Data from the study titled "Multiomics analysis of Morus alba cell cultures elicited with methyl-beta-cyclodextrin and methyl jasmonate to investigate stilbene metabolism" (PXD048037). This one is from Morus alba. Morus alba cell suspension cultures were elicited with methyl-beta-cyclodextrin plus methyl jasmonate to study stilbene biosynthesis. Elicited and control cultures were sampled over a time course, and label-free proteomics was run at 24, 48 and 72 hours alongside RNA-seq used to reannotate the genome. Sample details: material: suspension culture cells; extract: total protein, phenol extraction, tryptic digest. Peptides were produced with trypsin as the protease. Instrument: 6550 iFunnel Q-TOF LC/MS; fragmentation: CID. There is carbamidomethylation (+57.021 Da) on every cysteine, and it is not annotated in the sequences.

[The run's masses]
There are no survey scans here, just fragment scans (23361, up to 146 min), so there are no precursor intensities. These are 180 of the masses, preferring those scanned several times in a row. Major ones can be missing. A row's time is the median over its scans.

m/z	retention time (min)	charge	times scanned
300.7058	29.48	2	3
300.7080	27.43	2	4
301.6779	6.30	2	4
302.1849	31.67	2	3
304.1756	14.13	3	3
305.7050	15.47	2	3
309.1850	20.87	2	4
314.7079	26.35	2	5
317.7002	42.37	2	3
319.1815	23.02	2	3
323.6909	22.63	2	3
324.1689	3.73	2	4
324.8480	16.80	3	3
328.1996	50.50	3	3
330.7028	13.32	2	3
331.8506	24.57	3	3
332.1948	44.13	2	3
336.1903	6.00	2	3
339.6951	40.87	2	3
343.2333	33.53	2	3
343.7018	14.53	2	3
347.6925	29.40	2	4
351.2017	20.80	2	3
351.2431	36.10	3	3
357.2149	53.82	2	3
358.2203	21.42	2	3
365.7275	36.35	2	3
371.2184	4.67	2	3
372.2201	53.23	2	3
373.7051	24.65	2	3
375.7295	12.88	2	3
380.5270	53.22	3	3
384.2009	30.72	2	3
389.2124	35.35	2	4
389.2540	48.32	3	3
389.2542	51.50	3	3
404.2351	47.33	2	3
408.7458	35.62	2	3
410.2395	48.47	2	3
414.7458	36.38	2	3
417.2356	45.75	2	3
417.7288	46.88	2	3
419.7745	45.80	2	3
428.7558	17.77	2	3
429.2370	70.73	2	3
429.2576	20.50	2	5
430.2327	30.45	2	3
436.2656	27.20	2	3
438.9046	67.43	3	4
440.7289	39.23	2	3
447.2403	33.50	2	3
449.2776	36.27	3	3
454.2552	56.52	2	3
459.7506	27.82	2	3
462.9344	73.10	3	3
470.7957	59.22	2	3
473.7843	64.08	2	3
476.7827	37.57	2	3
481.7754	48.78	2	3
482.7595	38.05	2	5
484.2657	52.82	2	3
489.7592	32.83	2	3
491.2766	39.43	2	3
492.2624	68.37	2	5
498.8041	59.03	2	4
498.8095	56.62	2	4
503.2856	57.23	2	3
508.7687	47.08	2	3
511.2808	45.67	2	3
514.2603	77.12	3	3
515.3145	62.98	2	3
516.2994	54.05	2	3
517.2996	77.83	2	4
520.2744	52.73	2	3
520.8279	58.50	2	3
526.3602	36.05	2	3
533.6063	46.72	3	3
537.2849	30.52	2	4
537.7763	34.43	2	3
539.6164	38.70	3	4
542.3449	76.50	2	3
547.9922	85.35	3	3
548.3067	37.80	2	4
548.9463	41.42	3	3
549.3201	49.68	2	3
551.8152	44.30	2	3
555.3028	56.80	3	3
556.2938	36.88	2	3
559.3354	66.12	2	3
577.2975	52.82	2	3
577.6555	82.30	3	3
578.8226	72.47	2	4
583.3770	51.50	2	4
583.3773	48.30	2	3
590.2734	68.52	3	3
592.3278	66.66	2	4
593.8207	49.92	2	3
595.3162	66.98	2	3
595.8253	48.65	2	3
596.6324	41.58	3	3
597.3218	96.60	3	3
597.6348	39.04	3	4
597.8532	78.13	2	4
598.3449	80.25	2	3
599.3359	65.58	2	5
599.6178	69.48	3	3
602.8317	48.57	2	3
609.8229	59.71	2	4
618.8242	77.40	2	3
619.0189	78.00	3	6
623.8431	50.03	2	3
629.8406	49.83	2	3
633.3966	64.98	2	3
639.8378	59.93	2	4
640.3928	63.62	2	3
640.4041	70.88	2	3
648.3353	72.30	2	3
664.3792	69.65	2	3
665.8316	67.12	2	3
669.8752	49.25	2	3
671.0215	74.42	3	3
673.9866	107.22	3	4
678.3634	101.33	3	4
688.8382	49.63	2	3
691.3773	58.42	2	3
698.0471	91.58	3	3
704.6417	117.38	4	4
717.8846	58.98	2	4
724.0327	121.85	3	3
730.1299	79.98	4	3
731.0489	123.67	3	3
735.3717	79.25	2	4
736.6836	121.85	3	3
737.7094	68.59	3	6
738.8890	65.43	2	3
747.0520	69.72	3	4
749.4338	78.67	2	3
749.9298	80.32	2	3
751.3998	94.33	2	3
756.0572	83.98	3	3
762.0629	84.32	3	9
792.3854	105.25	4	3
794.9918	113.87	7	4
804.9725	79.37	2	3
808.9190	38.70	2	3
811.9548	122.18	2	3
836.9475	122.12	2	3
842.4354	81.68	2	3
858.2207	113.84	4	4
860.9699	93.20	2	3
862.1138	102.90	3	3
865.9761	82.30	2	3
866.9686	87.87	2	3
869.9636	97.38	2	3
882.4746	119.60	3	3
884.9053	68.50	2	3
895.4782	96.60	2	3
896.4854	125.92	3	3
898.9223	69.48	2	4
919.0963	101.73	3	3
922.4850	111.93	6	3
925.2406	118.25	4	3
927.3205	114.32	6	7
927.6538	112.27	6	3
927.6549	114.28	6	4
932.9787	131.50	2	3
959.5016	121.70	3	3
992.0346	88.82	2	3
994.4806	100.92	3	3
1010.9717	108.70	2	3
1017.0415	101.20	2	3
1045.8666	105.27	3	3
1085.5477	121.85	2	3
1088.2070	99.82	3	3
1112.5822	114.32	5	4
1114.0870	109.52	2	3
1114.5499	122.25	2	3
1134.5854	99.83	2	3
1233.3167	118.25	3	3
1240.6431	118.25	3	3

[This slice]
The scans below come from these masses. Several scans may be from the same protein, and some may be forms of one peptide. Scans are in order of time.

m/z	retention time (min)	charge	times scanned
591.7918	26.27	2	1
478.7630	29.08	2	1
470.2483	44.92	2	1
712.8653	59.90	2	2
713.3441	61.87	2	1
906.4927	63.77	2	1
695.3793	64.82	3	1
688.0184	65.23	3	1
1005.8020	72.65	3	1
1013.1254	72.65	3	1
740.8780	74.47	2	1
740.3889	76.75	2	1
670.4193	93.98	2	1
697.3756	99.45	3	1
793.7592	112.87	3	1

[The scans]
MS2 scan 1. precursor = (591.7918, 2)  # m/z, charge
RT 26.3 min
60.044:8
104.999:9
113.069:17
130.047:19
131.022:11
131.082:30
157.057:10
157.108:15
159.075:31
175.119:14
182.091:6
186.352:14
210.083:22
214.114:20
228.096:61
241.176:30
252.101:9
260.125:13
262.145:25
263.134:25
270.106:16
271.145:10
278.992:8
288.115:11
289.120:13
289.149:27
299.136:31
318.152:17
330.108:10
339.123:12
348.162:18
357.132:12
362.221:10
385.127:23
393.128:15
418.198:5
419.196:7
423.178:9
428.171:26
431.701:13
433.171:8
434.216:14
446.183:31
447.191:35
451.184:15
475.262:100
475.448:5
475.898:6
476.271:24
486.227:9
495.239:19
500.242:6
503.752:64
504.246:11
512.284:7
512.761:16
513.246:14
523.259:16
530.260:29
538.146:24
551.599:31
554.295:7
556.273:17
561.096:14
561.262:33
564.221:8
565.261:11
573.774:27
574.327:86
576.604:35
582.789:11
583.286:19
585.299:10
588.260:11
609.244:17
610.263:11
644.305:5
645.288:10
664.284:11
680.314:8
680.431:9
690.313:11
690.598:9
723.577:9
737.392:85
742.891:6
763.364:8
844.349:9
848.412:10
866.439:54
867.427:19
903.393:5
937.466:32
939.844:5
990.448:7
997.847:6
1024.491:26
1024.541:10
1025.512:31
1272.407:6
Rank 1: ASSAEYVNVSR
Confidence: 0.99
Other contenders: none
Fragment annotation: 175.12 y1 +R, 475.26 y4 +NVS, 574.33 y5 +V, 737.39 y6 +Y, 866.44 y7 +E, 937.47 y8 +A, 1024.49 y9 +S, 512.76 y9++, 556.27 y10++ +S, 159.08 b2 +AS, 446.18 b5 +SAE, 609.24 b6 +Y, 157.11 y1-H2O, 848.41 y7-H2O, 503.75 y9-H2O++, 504.25 y9-NH3++, 228.10 b3-H2O, 299.14 b4-H2O, 428.17 b5-H2O, 690.31 b7-H2O, 990.45 b10-H2O, 131.08 a2, 582.79 precursor-H2O++, 583.29 precursor-NH3++, 270.11 internal SAE-H2O, 288.12 internal SAE, 451.18 internal SAEY, 60.04 imm(S)

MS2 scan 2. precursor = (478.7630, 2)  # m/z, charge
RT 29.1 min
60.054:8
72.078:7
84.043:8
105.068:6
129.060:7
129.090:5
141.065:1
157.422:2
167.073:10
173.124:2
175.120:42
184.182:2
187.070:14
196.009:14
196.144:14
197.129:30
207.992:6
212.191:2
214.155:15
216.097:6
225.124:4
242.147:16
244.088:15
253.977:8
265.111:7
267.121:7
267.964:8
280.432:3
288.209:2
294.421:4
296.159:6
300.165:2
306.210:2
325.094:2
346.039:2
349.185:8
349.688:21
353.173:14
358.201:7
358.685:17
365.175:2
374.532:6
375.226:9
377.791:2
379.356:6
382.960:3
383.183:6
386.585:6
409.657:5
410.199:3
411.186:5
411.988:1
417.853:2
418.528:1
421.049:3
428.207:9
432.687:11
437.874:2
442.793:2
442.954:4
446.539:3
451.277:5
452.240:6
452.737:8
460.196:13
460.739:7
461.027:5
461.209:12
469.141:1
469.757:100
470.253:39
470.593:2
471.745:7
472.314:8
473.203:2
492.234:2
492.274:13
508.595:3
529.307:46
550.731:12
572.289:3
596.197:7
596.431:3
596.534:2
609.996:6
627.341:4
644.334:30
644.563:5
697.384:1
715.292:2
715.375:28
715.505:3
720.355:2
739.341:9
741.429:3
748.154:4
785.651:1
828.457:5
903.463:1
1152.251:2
Rank 1: QLADGPSIR
Confidence: 0.98
Other contenders: none
Fragment annotation: 175.12 y1 +R, 529.31 y5, 644.33 y6 +D, 715.38 y7 +A, 828.46 y8 +L, 242.15 b2 +QL, 428.21 b4 +AD, 349.19 y7-H2O++, 225.12 b2-NH3, 296.16 b3-NH3, 410.20 b4-H2O, 411.19 b4-NH3, 214.16 a2, 469.76 precursor-H2O++, 470.25 precursor-NH3++, 187.07 internal AD, 84.04 imm(Q-NH3)

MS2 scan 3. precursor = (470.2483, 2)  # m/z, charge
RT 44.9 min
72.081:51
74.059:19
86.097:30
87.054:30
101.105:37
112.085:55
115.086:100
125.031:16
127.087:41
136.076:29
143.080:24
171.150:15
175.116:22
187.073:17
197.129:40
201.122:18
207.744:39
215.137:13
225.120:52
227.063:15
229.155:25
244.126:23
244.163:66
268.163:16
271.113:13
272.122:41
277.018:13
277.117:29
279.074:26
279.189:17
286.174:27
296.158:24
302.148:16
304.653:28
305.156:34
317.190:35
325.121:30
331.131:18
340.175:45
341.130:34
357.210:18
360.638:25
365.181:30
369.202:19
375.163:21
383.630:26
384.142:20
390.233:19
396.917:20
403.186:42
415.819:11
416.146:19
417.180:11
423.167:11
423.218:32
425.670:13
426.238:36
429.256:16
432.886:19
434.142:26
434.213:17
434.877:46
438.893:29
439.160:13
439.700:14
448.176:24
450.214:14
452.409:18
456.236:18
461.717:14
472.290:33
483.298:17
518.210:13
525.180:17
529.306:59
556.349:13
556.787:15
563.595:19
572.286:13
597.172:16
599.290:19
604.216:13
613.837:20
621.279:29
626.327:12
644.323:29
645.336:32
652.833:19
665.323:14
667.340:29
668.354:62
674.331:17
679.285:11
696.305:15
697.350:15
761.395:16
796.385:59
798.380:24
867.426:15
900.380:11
Compared with scan 2, the neutral mass is about 17.03 Da lighter. Shared peaks include that scan's y1, y5 and y6. Moved by the same mass: scan 2's b2 to 225.12.
Rank 1: [-17.0265]-QLADGPSIR
Confidence: 0.90
Other contenders: none
Fragment annotation: 175.12 y1 +R, 472.29 y4 +PSI, 529.31 y5 +G, 644.32 y6 +D, 225.12 b2 +[-17.0265]-QL, 296.16 b3 +A, 626.33 y6-H2O, 697.35 y7-H2O, 197.13 a2, 268.16 a3, 86.10 imm(L/I), 112.09 imm(R-NH3)

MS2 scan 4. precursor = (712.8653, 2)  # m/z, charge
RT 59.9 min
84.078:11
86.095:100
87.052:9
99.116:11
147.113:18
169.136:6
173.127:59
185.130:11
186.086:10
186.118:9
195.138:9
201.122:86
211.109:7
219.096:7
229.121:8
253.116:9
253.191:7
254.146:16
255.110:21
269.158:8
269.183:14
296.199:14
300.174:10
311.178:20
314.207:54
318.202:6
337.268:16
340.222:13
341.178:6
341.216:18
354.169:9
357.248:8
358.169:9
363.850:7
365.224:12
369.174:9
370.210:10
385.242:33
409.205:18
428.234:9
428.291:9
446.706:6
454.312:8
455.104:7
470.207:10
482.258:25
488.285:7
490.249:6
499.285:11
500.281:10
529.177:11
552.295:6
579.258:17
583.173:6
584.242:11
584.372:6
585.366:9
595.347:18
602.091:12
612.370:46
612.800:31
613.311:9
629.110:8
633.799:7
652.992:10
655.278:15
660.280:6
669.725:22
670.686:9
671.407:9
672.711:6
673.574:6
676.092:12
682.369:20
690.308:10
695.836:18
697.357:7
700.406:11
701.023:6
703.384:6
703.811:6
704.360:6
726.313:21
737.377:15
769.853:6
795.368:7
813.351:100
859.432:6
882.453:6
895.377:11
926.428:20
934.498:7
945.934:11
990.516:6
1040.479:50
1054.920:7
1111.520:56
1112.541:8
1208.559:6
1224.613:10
Rank 1: SLIANLSAANCYK
Confidence: 0.99
Other contenders: none
Fragment annotation: 147.11 y1 +K, 470.21 y3 +CY, 584.24 y4 +N, 655.28 y5 +A, 726.31 y6 +A, 813.35 y7 +S, 926.43 y8 +L, 1040.48 y9 +N, 1111.52 y10 +A, 1224.61 y11 +I, 612.80 y11++, 201.12 b2 +SL, 314.21 b3 +I, 385.24 b4 +A, 499.29 b5 +N, 612.37 b6 +L, 296.20 b3-H2O, 482.26 b5-NH3, 595.35 b6-NH3, 682.37 b7-NH3, 173.13 a2, 357.25 a4, 584.37 a6, 704.36 precursor-NH3++, 186.09 internal AN, 86.10 imm(L/I)

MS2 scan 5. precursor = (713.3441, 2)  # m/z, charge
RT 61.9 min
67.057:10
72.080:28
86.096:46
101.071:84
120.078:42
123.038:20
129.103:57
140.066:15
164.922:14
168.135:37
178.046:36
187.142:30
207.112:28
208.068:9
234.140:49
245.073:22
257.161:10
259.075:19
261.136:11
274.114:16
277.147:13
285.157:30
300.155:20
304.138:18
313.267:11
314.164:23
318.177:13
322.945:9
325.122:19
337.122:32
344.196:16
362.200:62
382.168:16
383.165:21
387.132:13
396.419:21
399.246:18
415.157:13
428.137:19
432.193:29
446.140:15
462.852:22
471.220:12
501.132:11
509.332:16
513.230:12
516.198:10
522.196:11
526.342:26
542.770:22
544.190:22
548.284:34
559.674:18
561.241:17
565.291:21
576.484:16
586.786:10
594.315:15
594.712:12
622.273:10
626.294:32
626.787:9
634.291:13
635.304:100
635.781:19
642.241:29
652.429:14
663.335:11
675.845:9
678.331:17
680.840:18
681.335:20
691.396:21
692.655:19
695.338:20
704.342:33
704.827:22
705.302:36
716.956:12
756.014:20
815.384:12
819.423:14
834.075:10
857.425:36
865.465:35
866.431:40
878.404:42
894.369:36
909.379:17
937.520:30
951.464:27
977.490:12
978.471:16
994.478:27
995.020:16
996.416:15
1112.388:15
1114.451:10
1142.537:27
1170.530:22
Rank 1: GVQM[+15.9949]EGLFWGASK
Confidence: 0.99
Other contenders: none
Fragment annotation: 362.20 y4, 548.28 y5 +W, 695.34 y6 +F, 865.47 y8 +GL, 635.30 y11++ +QM[+15.9949]E, 285.16 b3 +GVQ, 432.19 b4 +M[+15.9949], 561.24 b5 +E, 878.40 b8 +GLF, 344.20 y4-H2O, 678.33 y6-NH3, 977.49 y9-NH3, 626.29 y11-H2O++, 626.79 y11-NH3++, 415.16 b4-NH3, 129.10 a2, 257.16 a3, 704.34 precursor-H2O++, 704.83 precursor-NH3++, 300.16 internal EGL, 72.08 imm(V), 86.10 imm(L/I), 101.07 imm(Q)

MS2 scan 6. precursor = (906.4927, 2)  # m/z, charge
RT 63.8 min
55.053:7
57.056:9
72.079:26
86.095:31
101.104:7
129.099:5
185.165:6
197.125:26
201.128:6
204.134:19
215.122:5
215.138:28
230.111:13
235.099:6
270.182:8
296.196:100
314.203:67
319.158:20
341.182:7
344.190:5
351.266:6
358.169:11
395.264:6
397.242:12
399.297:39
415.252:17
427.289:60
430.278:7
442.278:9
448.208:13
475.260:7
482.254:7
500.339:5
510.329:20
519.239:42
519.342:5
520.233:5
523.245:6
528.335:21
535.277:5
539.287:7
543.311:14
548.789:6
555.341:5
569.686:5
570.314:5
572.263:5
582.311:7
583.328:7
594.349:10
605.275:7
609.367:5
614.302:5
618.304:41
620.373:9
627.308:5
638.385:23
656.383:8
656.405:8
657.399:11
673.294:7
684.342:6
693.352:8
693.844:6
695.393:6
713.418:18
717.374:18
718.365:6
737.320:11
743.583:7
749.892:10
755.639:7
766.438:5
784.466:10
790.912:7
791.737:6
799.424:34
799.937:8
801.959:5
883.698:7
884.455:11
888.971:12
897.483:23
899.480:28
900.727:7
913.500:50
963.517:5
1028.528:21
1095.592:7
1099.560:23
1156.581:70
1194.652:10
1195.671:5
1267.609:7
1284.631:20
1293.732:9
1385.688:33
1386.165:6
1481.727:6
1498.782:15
Rank 1: ITVITQGADPVVVAEDGK
Confidence: 0.99
Other contenders: none
Fragment annotation: 204.13 y2 +GK, 319.16 y3 +D, 448.21 y4 +E, 519.24 y5 +A, 618.30 y6 +V, 717.37 y7 +V, 913.50 y9 +PV, 1028.53 y10 +D, 1099.56 y11 +A, 1156.58 y12 +G, 1284.63 y13 +Q, 1385.69 y14 +T, 693.35 y14++, 1498.78 y15 +I, 749.89 y15++, 799.42 y16++ +V, 215.14 b2 +IT, 314.20 b3 +V, 427.29 b4 +I, 528.34 b5 +T, 656.41 b6 +Q, 713.42 b7 +G, 784.47 b8 +A, 899.48 b9 +D, 1095.59 b11 +PV, 1194.65 b12 +V, 1293.73 b13 +V, 1267.61 y13-NH3, 684.34 y14-H2O++, 1481.73 y15-NH3, 790.91 y16-NH3++, 197.13 b2-H2O, 296.20 b3-H2O, 510.33 b5-H2O, 638.39 b6-H2O, 766.44 b8-H2O, 399.30 a4, 897.48 precursor-H2O++, 230.11 internal TQ, 270.18 internal VVA, 358.17 internal TQGA, 395.26 internal PVVV, 415.25 internal TVIT, 72.08 imm(V), 86.10 imm(L/I)

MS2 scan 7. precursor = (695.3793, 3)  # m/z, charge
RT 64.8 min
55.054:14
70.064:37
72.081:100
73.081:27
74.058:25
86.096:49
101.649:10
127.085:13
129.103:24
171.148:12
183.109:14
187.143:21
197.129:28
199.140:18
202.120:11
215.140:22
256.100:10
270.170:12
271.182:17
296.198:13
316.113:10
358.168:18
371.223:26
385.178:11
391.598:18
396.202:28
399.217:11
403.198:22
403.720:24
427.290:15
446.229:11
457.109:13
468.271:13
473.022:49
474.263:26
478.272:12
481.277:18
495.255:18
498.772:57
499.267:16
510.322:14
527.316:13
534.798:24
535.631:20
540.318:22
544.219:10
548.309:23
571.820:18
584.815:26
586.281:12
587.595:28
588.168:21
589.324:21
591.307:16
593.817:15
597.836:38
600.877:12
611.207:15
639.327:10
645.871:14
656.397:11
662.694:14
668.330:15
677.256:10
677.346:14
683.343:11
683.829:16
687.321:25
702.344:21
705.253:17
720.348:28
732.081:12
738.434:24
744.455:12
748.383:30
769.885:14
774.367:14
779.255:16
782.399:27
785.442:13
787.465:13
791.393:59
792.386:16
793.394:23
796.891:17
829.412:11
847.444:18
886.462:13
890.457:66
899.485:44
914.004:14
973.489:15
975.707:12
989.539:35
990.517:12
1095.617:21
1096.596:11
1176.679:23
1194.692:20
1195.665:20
Rank 1: ITVITQGADPVVVAEDGK[+43.0058]TK
Confidence: 0.35
Other contenders: none
Fragment annotation: 591.31 y5, 720.35 y6 +E, 791.39 y7 +A, 396.20 y7++, 890.46 y8 +V, 989.54 y9 +V, 829.41 y16++, 215.14 b2 +IT, 427.29 b4 +VI, 656.40 b6 +TQ, 899.49 b9 +GAD, 1095.62 b11 +PV, 1194.69 b12 +V, 129.10 y1-H2O, 702.34 y6-H2O, 774.37 y7-NH3, 584.82 y11-NH3++, 677.35 y13-H2O++, 769.89 y15-H2O++, 197.13 b2-H2O, 296.20 b3-H2O, 510.32 b5-H2O, 1176.68 b12-H2O, 187.14 a2, 316.11 internal AED, 70.06 imm(P), 72.08 imm(V), 86.10 imm(L/I)

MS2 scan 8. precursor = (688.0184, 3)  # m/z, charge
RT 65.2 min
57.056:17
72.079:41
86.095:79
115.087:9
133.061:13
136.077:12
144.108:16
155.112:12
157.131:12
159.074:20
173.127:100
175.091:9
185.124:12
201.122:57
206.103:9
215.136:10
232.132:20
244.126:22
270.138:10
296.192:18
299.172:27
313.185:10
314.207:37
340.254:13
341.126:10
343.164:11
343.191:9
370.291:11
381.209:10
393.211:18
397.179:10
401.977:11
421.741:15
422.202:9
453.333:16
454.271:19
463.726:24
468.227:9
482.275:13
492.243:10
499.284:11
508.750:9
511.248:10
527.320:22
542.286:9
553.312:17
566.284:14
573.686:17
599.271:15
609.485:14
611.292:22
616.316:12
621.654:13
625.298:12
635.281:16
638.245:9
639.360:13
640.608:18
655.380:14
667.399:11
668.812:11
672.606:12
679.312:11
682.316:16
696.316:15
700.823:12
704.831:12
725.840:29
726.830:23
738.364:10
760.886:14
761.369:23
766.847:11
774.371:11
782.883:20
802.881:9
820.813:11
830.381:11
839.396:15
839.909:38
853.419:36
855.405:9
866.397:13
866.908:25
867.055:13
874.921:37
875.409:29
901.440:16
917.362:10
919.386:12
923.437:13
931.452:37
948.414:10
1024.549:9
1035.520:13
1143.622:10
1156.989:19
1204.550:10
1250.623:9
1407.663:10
Rank 1: SLIANLSAANCYKSEHLK[+43.0058]
Confidence: 0.40
Other contenders: none
Fragment annotation: 611.29 y9++, 682.32 y11++ +AA, 725.84 y12++ +S, 839.40 y14++ +NL, 874.92 y15++ +A, 931.45 y16++ +I, 201.12 b2 +SL, 314.21 b3 +I, 499.28 b5 +AN, 1204.55 y9-NH3, 830.38 y14-H2O++, 866.40 y15-NH3++, 296.19 b3-H2O, 738.36 b14-H2O++, 802.88 b15-H2O++, 173.13 a2, 299.17 internal IAN, 86.10 imm(L/I), 136.08 imm(Y)

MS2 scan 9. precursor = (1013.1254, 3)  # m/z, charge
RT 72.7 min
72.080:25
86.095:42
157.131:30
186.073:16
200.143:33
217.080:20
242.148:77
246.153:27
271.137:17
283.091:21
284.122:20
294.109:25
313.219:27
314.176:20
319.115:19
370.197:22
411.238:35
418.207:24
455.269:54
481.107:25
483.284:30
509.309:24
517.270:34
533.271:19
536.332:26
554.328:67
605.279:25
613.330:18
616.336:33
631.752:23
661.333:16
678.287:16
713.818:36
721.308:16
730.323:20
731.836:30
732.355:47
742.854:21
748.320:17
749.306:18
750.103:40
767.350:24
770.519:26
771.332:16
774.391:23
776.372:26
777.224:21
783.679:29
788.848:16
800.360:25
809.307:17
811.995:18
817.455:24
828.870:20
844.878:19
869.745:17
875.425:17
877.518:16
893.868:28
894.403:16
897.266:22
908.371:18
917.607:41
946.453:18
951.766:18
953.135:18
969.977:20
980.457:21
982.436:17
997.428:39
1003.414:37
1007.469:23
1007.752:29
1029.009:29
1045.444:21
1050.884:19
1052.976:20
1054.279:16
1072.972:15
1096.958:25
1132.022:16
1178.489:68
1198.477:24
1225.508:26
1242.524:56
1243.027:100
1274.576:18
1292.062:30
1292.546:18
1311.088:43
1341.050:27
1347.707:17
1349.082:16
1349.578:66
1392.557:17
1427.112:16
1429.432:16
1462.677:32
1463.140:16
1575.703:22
Rank 1: LAGVNVQYYEDETAPTGTCAVCVVGGER and a sodium ion in place of a proton (+21.982 Da), position not fixed by the fragments
Confidence: 0.90
Other contenders: none
Fragment annotation: 418.21 y4, 517.27 y5 +V, 616.34 y6 +V, 776.37 y7 +C, 875.43 y8 +V, 1462.68 y14, 731.84 y14++, 767.35 y15++ +A, 1096.96 y20++, 1178.49 y21++ +Y, 1242.52 y22++ +Q, 1292.06 y23++ +V, 1349.08 y24++ +N, 1427.11 y26++ +GV, 242.15 b3 +LAG, 455.27 b5 +VN, 554.33 b6 +V, 1575.70 b14, 157.13 a2, 1007.47 precursor-NH3+++, 271.14 internal GVN, 72.08 imm(V), 86.10 imm(L/I), 1243.03 y22++ 13C

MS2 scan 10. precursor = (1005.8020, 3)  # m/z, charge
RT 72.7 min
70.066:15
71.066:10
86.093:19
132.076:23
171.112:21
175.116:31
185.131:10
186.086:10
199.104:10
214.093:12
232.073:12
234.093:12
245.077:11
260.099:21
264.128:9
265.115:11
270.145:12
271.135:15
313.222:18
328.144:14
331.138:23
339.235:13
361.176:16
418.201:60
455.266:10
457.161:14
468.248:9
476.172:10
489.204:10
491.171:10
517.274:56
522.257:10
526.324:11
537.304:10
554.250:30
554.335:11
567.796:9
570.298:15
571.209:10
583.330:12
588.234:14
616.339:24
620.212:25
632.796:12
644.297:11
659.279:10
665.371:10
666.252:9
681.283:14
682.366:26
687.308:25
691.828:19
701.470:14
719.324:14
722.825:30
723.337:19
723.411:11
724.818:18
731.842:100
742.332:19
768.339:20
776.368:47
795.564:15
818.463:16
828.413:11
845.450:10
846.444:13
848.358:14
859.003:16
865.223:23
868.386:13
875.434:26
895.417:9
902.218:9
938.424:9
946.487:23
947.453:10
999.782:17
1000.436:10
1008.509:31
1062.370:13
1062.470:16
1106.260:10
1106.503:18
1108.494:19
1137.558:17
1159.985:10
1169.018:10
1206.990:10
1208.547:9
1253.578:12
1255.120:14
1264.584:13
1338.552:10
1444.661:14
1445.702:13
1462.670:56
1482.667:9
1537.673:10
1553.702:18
Against scan 9, the neutral mass is about 21.97 Da lighter. Shared peaks include scan 9's b6, y4, y5, y6, y7, y8, y14 and y14++. Shifted by that mass: scan 9's b14 to 1553.70.
Rank 1: LAGVNVQYYEDETAPTGTCAVCVVGGER
Confidence: 0.99
Other contenders: none
Fragment annotation: 175.12 y1 +R, 361.18 y3 +GE, 418.20 y4 +G, 517.27 y5 +V, 616.34 y6 +V, 776.37 y7 +C, 875.43 y8 +V, 946.49 y9 +A, 1106.50 y10 +C, 1264.58 y12 +GT, 632.80 y12++, 1462.67 y14 +PT, 731.84 y14++, 185.13 b2 +LA, 455.27 b5 +GVN, 554.34 b6 +V, 845.45 b8 +QY, 1008.51 b9 +Y, 1137.56 b10 +E, 1482.67 b13 +DET, 1553.70 b14 +A, 1444.66 y14-H2O, 722.83 y14-H2O++, 723.34 y14-NH3++, 537.30 b6-NH3, 665.37 b7-NH3, 828.41 b8-NH3, 999.78 precursor-H2O+++, 171.11 internal AV, 232.07 internal CA, 245.08 internal ED, 270.15 internal TAP, 491.17 internal CAVC, 70.07 imm(P)

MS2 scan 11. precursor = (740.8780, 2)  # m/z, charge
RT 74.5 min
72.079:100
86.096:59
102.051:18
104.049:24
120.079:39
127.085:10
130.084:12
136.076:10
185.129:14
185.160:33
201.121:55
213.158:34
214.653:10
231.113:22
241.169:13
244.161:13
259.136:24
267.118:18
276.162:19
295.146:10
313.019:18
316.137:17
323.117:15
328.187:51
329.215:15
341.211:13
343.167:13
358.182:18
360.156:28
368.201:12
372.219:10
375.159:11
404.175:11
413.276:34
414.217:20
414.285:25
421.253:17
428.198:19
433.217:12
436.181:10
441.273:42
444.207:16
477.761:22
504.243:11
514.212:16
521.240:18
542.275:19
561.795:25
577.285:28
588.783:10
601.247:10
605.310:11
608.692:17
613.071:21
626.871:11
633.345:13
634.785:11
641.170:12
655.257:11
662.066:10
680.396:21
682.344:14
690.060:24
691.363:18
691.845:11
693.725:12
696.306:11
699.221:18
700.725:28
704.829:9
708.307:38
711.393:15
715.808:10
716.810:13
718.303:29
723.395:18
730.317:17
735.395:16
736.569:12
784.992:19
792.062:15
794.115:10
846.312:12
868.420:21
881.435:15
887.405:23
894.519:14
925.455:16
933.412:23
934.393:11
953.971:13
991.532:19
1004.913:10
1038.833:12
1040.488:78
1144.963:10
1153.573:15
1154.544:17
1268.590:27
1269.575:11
Rank 1: VLDIN[+0.9840]GATCFLTR
Confidence: 0.99
Other contenders: none
Fragment annotation: 276.16 y2 +TR, 868.42 y7, 925.46 y8 +G, 1040.49 y9 +N[+0.9840], 1153.57 y10 +I, 577.29 y10++, 1268.59 y11 +D, 213.16 b2 +VL, 328.19 b3 +D, 441.27 b4 +I, 259.14 y2-NH3, 372.22 y3-NH3, 682.34 y12-H2O++, 413.28 a4, 72.08 imm(V), 86.10 imm(L/I), 120.08 imm(F)

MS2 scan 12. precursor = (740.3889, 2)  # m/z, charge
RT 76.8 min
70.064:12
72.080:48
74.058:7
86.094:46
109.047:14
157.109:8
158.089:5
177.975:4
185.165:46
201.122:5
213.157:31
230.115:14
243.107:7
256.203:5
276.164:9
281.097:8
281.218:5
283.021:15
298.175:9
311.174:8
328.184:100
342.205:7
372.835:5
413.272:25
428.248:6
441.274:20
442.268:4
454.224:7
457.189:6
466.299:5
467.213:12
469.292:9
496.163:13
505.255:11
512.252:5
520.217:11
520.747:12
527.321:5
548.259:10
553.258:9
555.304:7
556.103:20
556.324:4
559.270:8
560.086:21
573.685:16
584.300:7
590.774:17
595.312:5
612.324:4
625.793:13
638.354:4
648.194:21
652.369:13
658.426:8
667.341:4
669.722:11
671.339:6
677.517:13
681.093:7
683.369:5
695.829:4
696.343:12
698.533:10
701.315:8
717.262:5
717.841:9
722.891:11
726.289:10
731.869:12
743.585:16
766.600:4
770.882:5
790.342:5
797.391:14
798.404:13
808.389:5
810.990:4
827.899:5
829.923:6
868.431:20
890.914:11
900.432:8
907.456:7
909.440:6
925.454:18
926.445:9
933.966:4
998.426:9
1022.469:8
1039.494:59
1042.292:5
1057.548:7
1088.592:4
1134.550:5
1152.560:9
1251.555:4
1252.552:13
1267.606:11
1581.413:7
Against scan 11, this peptide measures about 0.98 Da lighter. Shared peaks include scan 11's b2, b3, b4, y2, y7 and y8. Shifted by that mass: that scan's y9 to 1039.49, y11 to 1267.61.
Rank 1: VLDINGATCFLTR
Confidence: 0.99
Other contenders: none
Fragment annotation: 276.16 y2 +TR, 696.34 y5 +CFL, 797.39 y6 +T, 868.43 y7 +A, 925.45 y8 +G, 1039.49 y9 +N, 1152.56 y10 +I, 1267.61 y11 +D, 213.16 b2 +VL, 328.18 b3 +D, 441.27 b4 +I, 555.30 b5 +N, 612.32 b6 +G, 683.37 b7 +A, 157.11 y1-H2O, 158.09 y1-NH3, 907.46 y8-H2O, 454.22 y8-H2O++, 1022.47 y9-NH3, 1134.55 y10-H2O, 625.79 y11-NH3++, 595.31 b6-NH3, 926.45 b9-H2O, 185.17 a2, 413.27 a4, 731.87 precursor-NH3++, 243.11 internal NGA, 72.08 imm(V), 86.09 imm(L/I)

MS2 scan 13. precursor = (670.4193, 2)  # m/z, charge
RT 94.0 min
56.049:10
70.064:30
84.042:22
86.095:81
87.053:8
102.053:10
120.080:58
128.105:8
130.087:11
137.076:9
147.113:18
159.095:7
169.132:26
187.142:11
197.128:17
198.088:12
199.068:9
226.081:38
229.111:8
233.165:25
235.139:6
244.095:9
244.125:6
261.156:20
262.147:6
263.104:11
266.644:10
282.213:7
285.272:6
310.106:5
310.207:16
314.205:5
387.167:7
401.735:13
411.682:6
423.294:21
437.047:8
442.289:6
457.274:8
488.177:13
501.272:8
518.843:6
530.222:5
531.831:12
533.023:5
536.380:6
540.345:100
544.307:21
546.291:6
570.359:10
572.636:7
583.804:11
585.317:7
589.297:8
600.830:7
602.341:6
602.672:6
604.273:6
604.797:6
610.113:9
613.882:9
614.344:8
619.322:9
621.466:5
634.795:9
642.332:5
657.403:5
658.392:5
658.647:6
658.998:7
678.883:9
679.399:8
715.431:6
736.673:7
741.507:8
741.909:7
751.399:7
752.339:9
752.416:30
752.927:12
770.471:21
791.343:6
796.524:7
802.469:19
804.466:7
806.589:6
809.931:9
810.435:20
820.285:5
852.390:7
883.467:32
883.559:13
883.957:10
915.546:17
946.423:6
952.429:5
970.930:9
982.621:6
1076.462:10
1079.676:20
Rank 1: LFPVILLPK[+43.0058]EK
Confidence: 0.85
Other contenders: none
Fragment annotation: 147.11 y1 +K, 544.31 y4 +PK[+43.0058]E, 657.40 y5 +L, 770.47 y6 +L, 883.56 y7 +I, 442.29 y7++, 982.62 y8 +V, 1079.68 y9 +P, 540.35 y9++, 613.88 y10++ +F, 261.16 b2 +LF, 457.27 b4 +PV, 570.36 b5 +I, 796.52 b7 +LL, 130.09 y1-NH3, 531.83 y9-NH3++, 233.17 a2, 423.29 internal PVIL, 536.38 internal PVILL, 70.06 imm(P), 86.10 imm(L/I), 120.08 imm(F)

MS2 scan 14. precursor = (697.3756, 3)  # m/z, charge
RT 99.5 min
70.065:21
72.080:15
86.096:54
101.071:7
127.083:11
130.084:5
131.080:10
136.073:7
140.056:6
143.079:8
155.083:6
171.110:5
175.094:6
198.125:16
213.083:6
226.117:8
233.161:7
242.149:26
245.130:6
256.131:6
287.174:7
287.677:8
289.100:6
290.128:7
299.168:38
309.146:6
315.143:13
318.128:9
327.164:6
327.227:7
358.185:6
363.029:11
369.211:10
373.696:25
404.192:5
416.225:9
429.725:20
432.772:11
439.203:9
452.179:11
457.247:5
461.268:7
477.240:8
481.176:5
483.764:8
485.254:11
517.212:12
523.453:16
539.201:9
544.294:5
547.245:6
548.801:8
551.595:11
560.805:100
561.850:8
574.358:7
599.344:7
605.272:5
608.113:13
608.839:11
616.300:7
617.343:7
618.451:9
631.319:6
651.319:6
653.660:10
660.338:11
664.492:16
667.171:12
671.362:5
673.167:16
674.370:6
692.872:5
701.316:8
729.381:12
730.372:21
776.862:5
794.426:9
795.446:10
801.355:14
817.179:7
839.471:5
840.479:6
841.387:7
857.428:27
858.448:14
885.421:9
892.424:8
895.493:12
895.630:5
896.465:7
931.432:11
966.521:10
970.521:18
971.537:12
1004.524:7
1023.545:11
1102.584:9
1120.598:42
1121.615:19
Rank 1: VAQWMLQIPGATGYIGSIGK
Confidence: 0.99
Other contenders: none
Fragment annotation: 461.27 y5, 574.36 y6 +I, 287.68 y6++, 369.21 y7++ +Y, 794.43 y8 +G, 895.49 y9 +T, 966.52 y10 +A, 483.76 y10++, 1023.55 y11 +G, 1120.60 y12 +P, 560.81 y12++, 617.34 y13++ +I, 896.47 y17++, 171.11 b2 +VA, 299.17 b3 +Q, 485.25 b4 +W, 616.30 b5 +M, 729.38 b6 +L, 857.43 b7 +Q, 970.52 b8 +I, 130.08 y1-NH3, 1102.58 y12-H2O, 608.84 y13-NH3++, 226.12 internal PGA, 242.15 internal LQ, 245.13 internal ML, 315.14 internal QW, 318.13 internal WM, 327.16 internal PGAT, 547.25 internal PGATGY, 70.07 imm(P), 72.08 imm(V), 86.10 imm(L/I), 101.07 imm(Q), 136.07 imm(Y)

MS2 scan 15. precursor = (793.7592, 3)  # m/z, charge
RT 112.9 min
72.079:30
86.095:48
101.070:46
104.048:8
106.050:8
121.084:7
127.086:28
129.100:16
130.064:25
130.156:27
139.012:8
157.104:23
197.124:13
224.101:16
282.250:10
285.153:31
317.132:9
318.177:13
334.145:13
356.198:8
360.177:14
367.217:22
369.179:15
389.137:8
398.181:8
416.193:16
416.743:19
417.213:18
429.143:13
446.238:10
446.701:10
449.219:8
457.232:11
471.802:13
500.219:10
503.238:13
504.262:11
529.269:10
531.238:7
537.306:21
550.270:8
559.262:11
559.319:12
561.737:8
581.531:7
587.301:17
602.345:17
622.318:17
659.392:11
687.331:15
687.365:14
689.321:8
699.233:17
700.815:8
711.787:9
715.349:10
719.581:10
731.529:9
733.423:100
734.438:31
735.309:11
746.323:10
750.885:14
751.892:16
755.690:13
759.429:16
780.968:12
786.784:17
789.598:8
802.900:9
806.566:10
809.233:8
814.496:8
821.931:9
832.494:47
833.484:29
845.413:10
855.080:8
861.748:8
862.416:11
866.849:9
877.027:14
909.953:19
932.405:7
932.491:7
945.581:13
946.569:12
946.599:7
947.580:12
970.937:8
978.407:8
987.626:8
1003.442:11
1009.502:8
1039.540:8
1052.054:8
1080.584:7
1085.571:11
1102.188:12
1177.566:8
Rank 1: GVQMEGLFWGASK[+43.0058]LVPVGYGIK
Confidence: 0.40
Other contenders: none
Fragment annotation: 537.31 y5, 733.42 y7 +PV, 367.22 y7++, 832.49 y8 +V, 416.74 y8++, 945.58 y9 +L, 759.43 y14++, 285.15 b3 +GVQ, 416.19 b4 +M, 715.35 b7 +EGL, 862.42 b8 +F, 1039.54 y19-NH3++, 398.18 b4-H2O, 129.10 a2, 417.21 internal PVGY, 504.26 internal GLFW, 72.08 imm(V), 86.10 imm(L/I), 101.07 imm(Q)

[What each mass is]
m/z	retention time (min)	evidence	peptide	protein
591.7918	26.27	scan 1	ASSAEYVNVSR	Elongation factor 1-delta (W9RY62)
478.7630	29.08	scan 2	QLADGPSIR	Aminomethyltransferase (W9RJW9)
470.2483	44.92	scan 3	[-17.0265]-QLADGPSIR	Aminomethyltransferase (W9RJW9)
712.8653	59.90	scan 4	SLIANLSAANCYK	Adenosine kinase (W9SI26)
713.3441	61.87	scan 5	GVQM[+15.9949]EGLFWGASK	Elongation factor 1-delta (W9RY62)
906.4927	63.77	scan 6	ITVITQGADPVVVAEDGK	Adenosine kinase (W9SI26)
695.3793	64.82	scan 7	ITVITQGADPVVVAEDGK[+43.0058]TK (only a guess)	Adenosine kinase (W9SI26), if the peptide is right
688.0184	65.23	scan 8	SLIANLSAANCYKSEHLK[+43.0058] (only a guess)	Adenosine kinase (W9SI26), if the peptide is right
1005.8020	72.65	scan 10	LAGVNVQYYEDETAPTGTCAVCVVGGER	Adenosine kinase (W9SI26)
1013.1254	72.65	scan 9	LAGVNVQYYEDETAPTGTCAVCVVGGER + a sodium ion in place of a proton (+21.982 Da) (site open)	Adenosine kinase (W9SI26)
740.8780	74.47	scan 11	VLDIN[+0.9840]GATCFLTR	Aminomethyltransferase (W9RJW9)
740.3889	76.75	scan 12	VLDINGATCFLTR	Aminomethyltransferase (W9RJW9)
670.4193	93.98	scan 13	LFPVILLPK[+43.0058]EK	Adenosine kinase (W9SI26)
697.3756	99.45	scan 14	VAQWMLQIPGATGYIGSIGK	Adenosine kinase (W9SI26)
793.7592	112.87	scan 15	GVQMEGLFWGASK[+43.0058]LVPVGYGIK (only a guess)	Elongation factor 1-delta (W9RY62), if the peptide is right

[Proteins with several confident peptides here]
- Scans 1 and 5: 2 peptides of Elongation factor 1-delta (L484_005497, W9RY62, Morus notabilis). These scans cover residues 46-56 and 163-175 of its 241 residues. Scan 15 may belong here too.
- Scans 2, 3, 11 and 12: 2 peptides of Aminomethyltransferase (L484_014190, W9RJW9, Morus notabilis). These scans cover residues 212-224 and 315-323 of its 407 residues.
- Scans 4, 6, 9, 10, 13 and 14: 5 peptides of Adenosine kinase (L484_013051, W9SI26, Morus notabilis). These scans cover residues 70-89, 102-142, 257-274 and 277-287 of its 341 residues. Scans 7 and 8 may belong here too.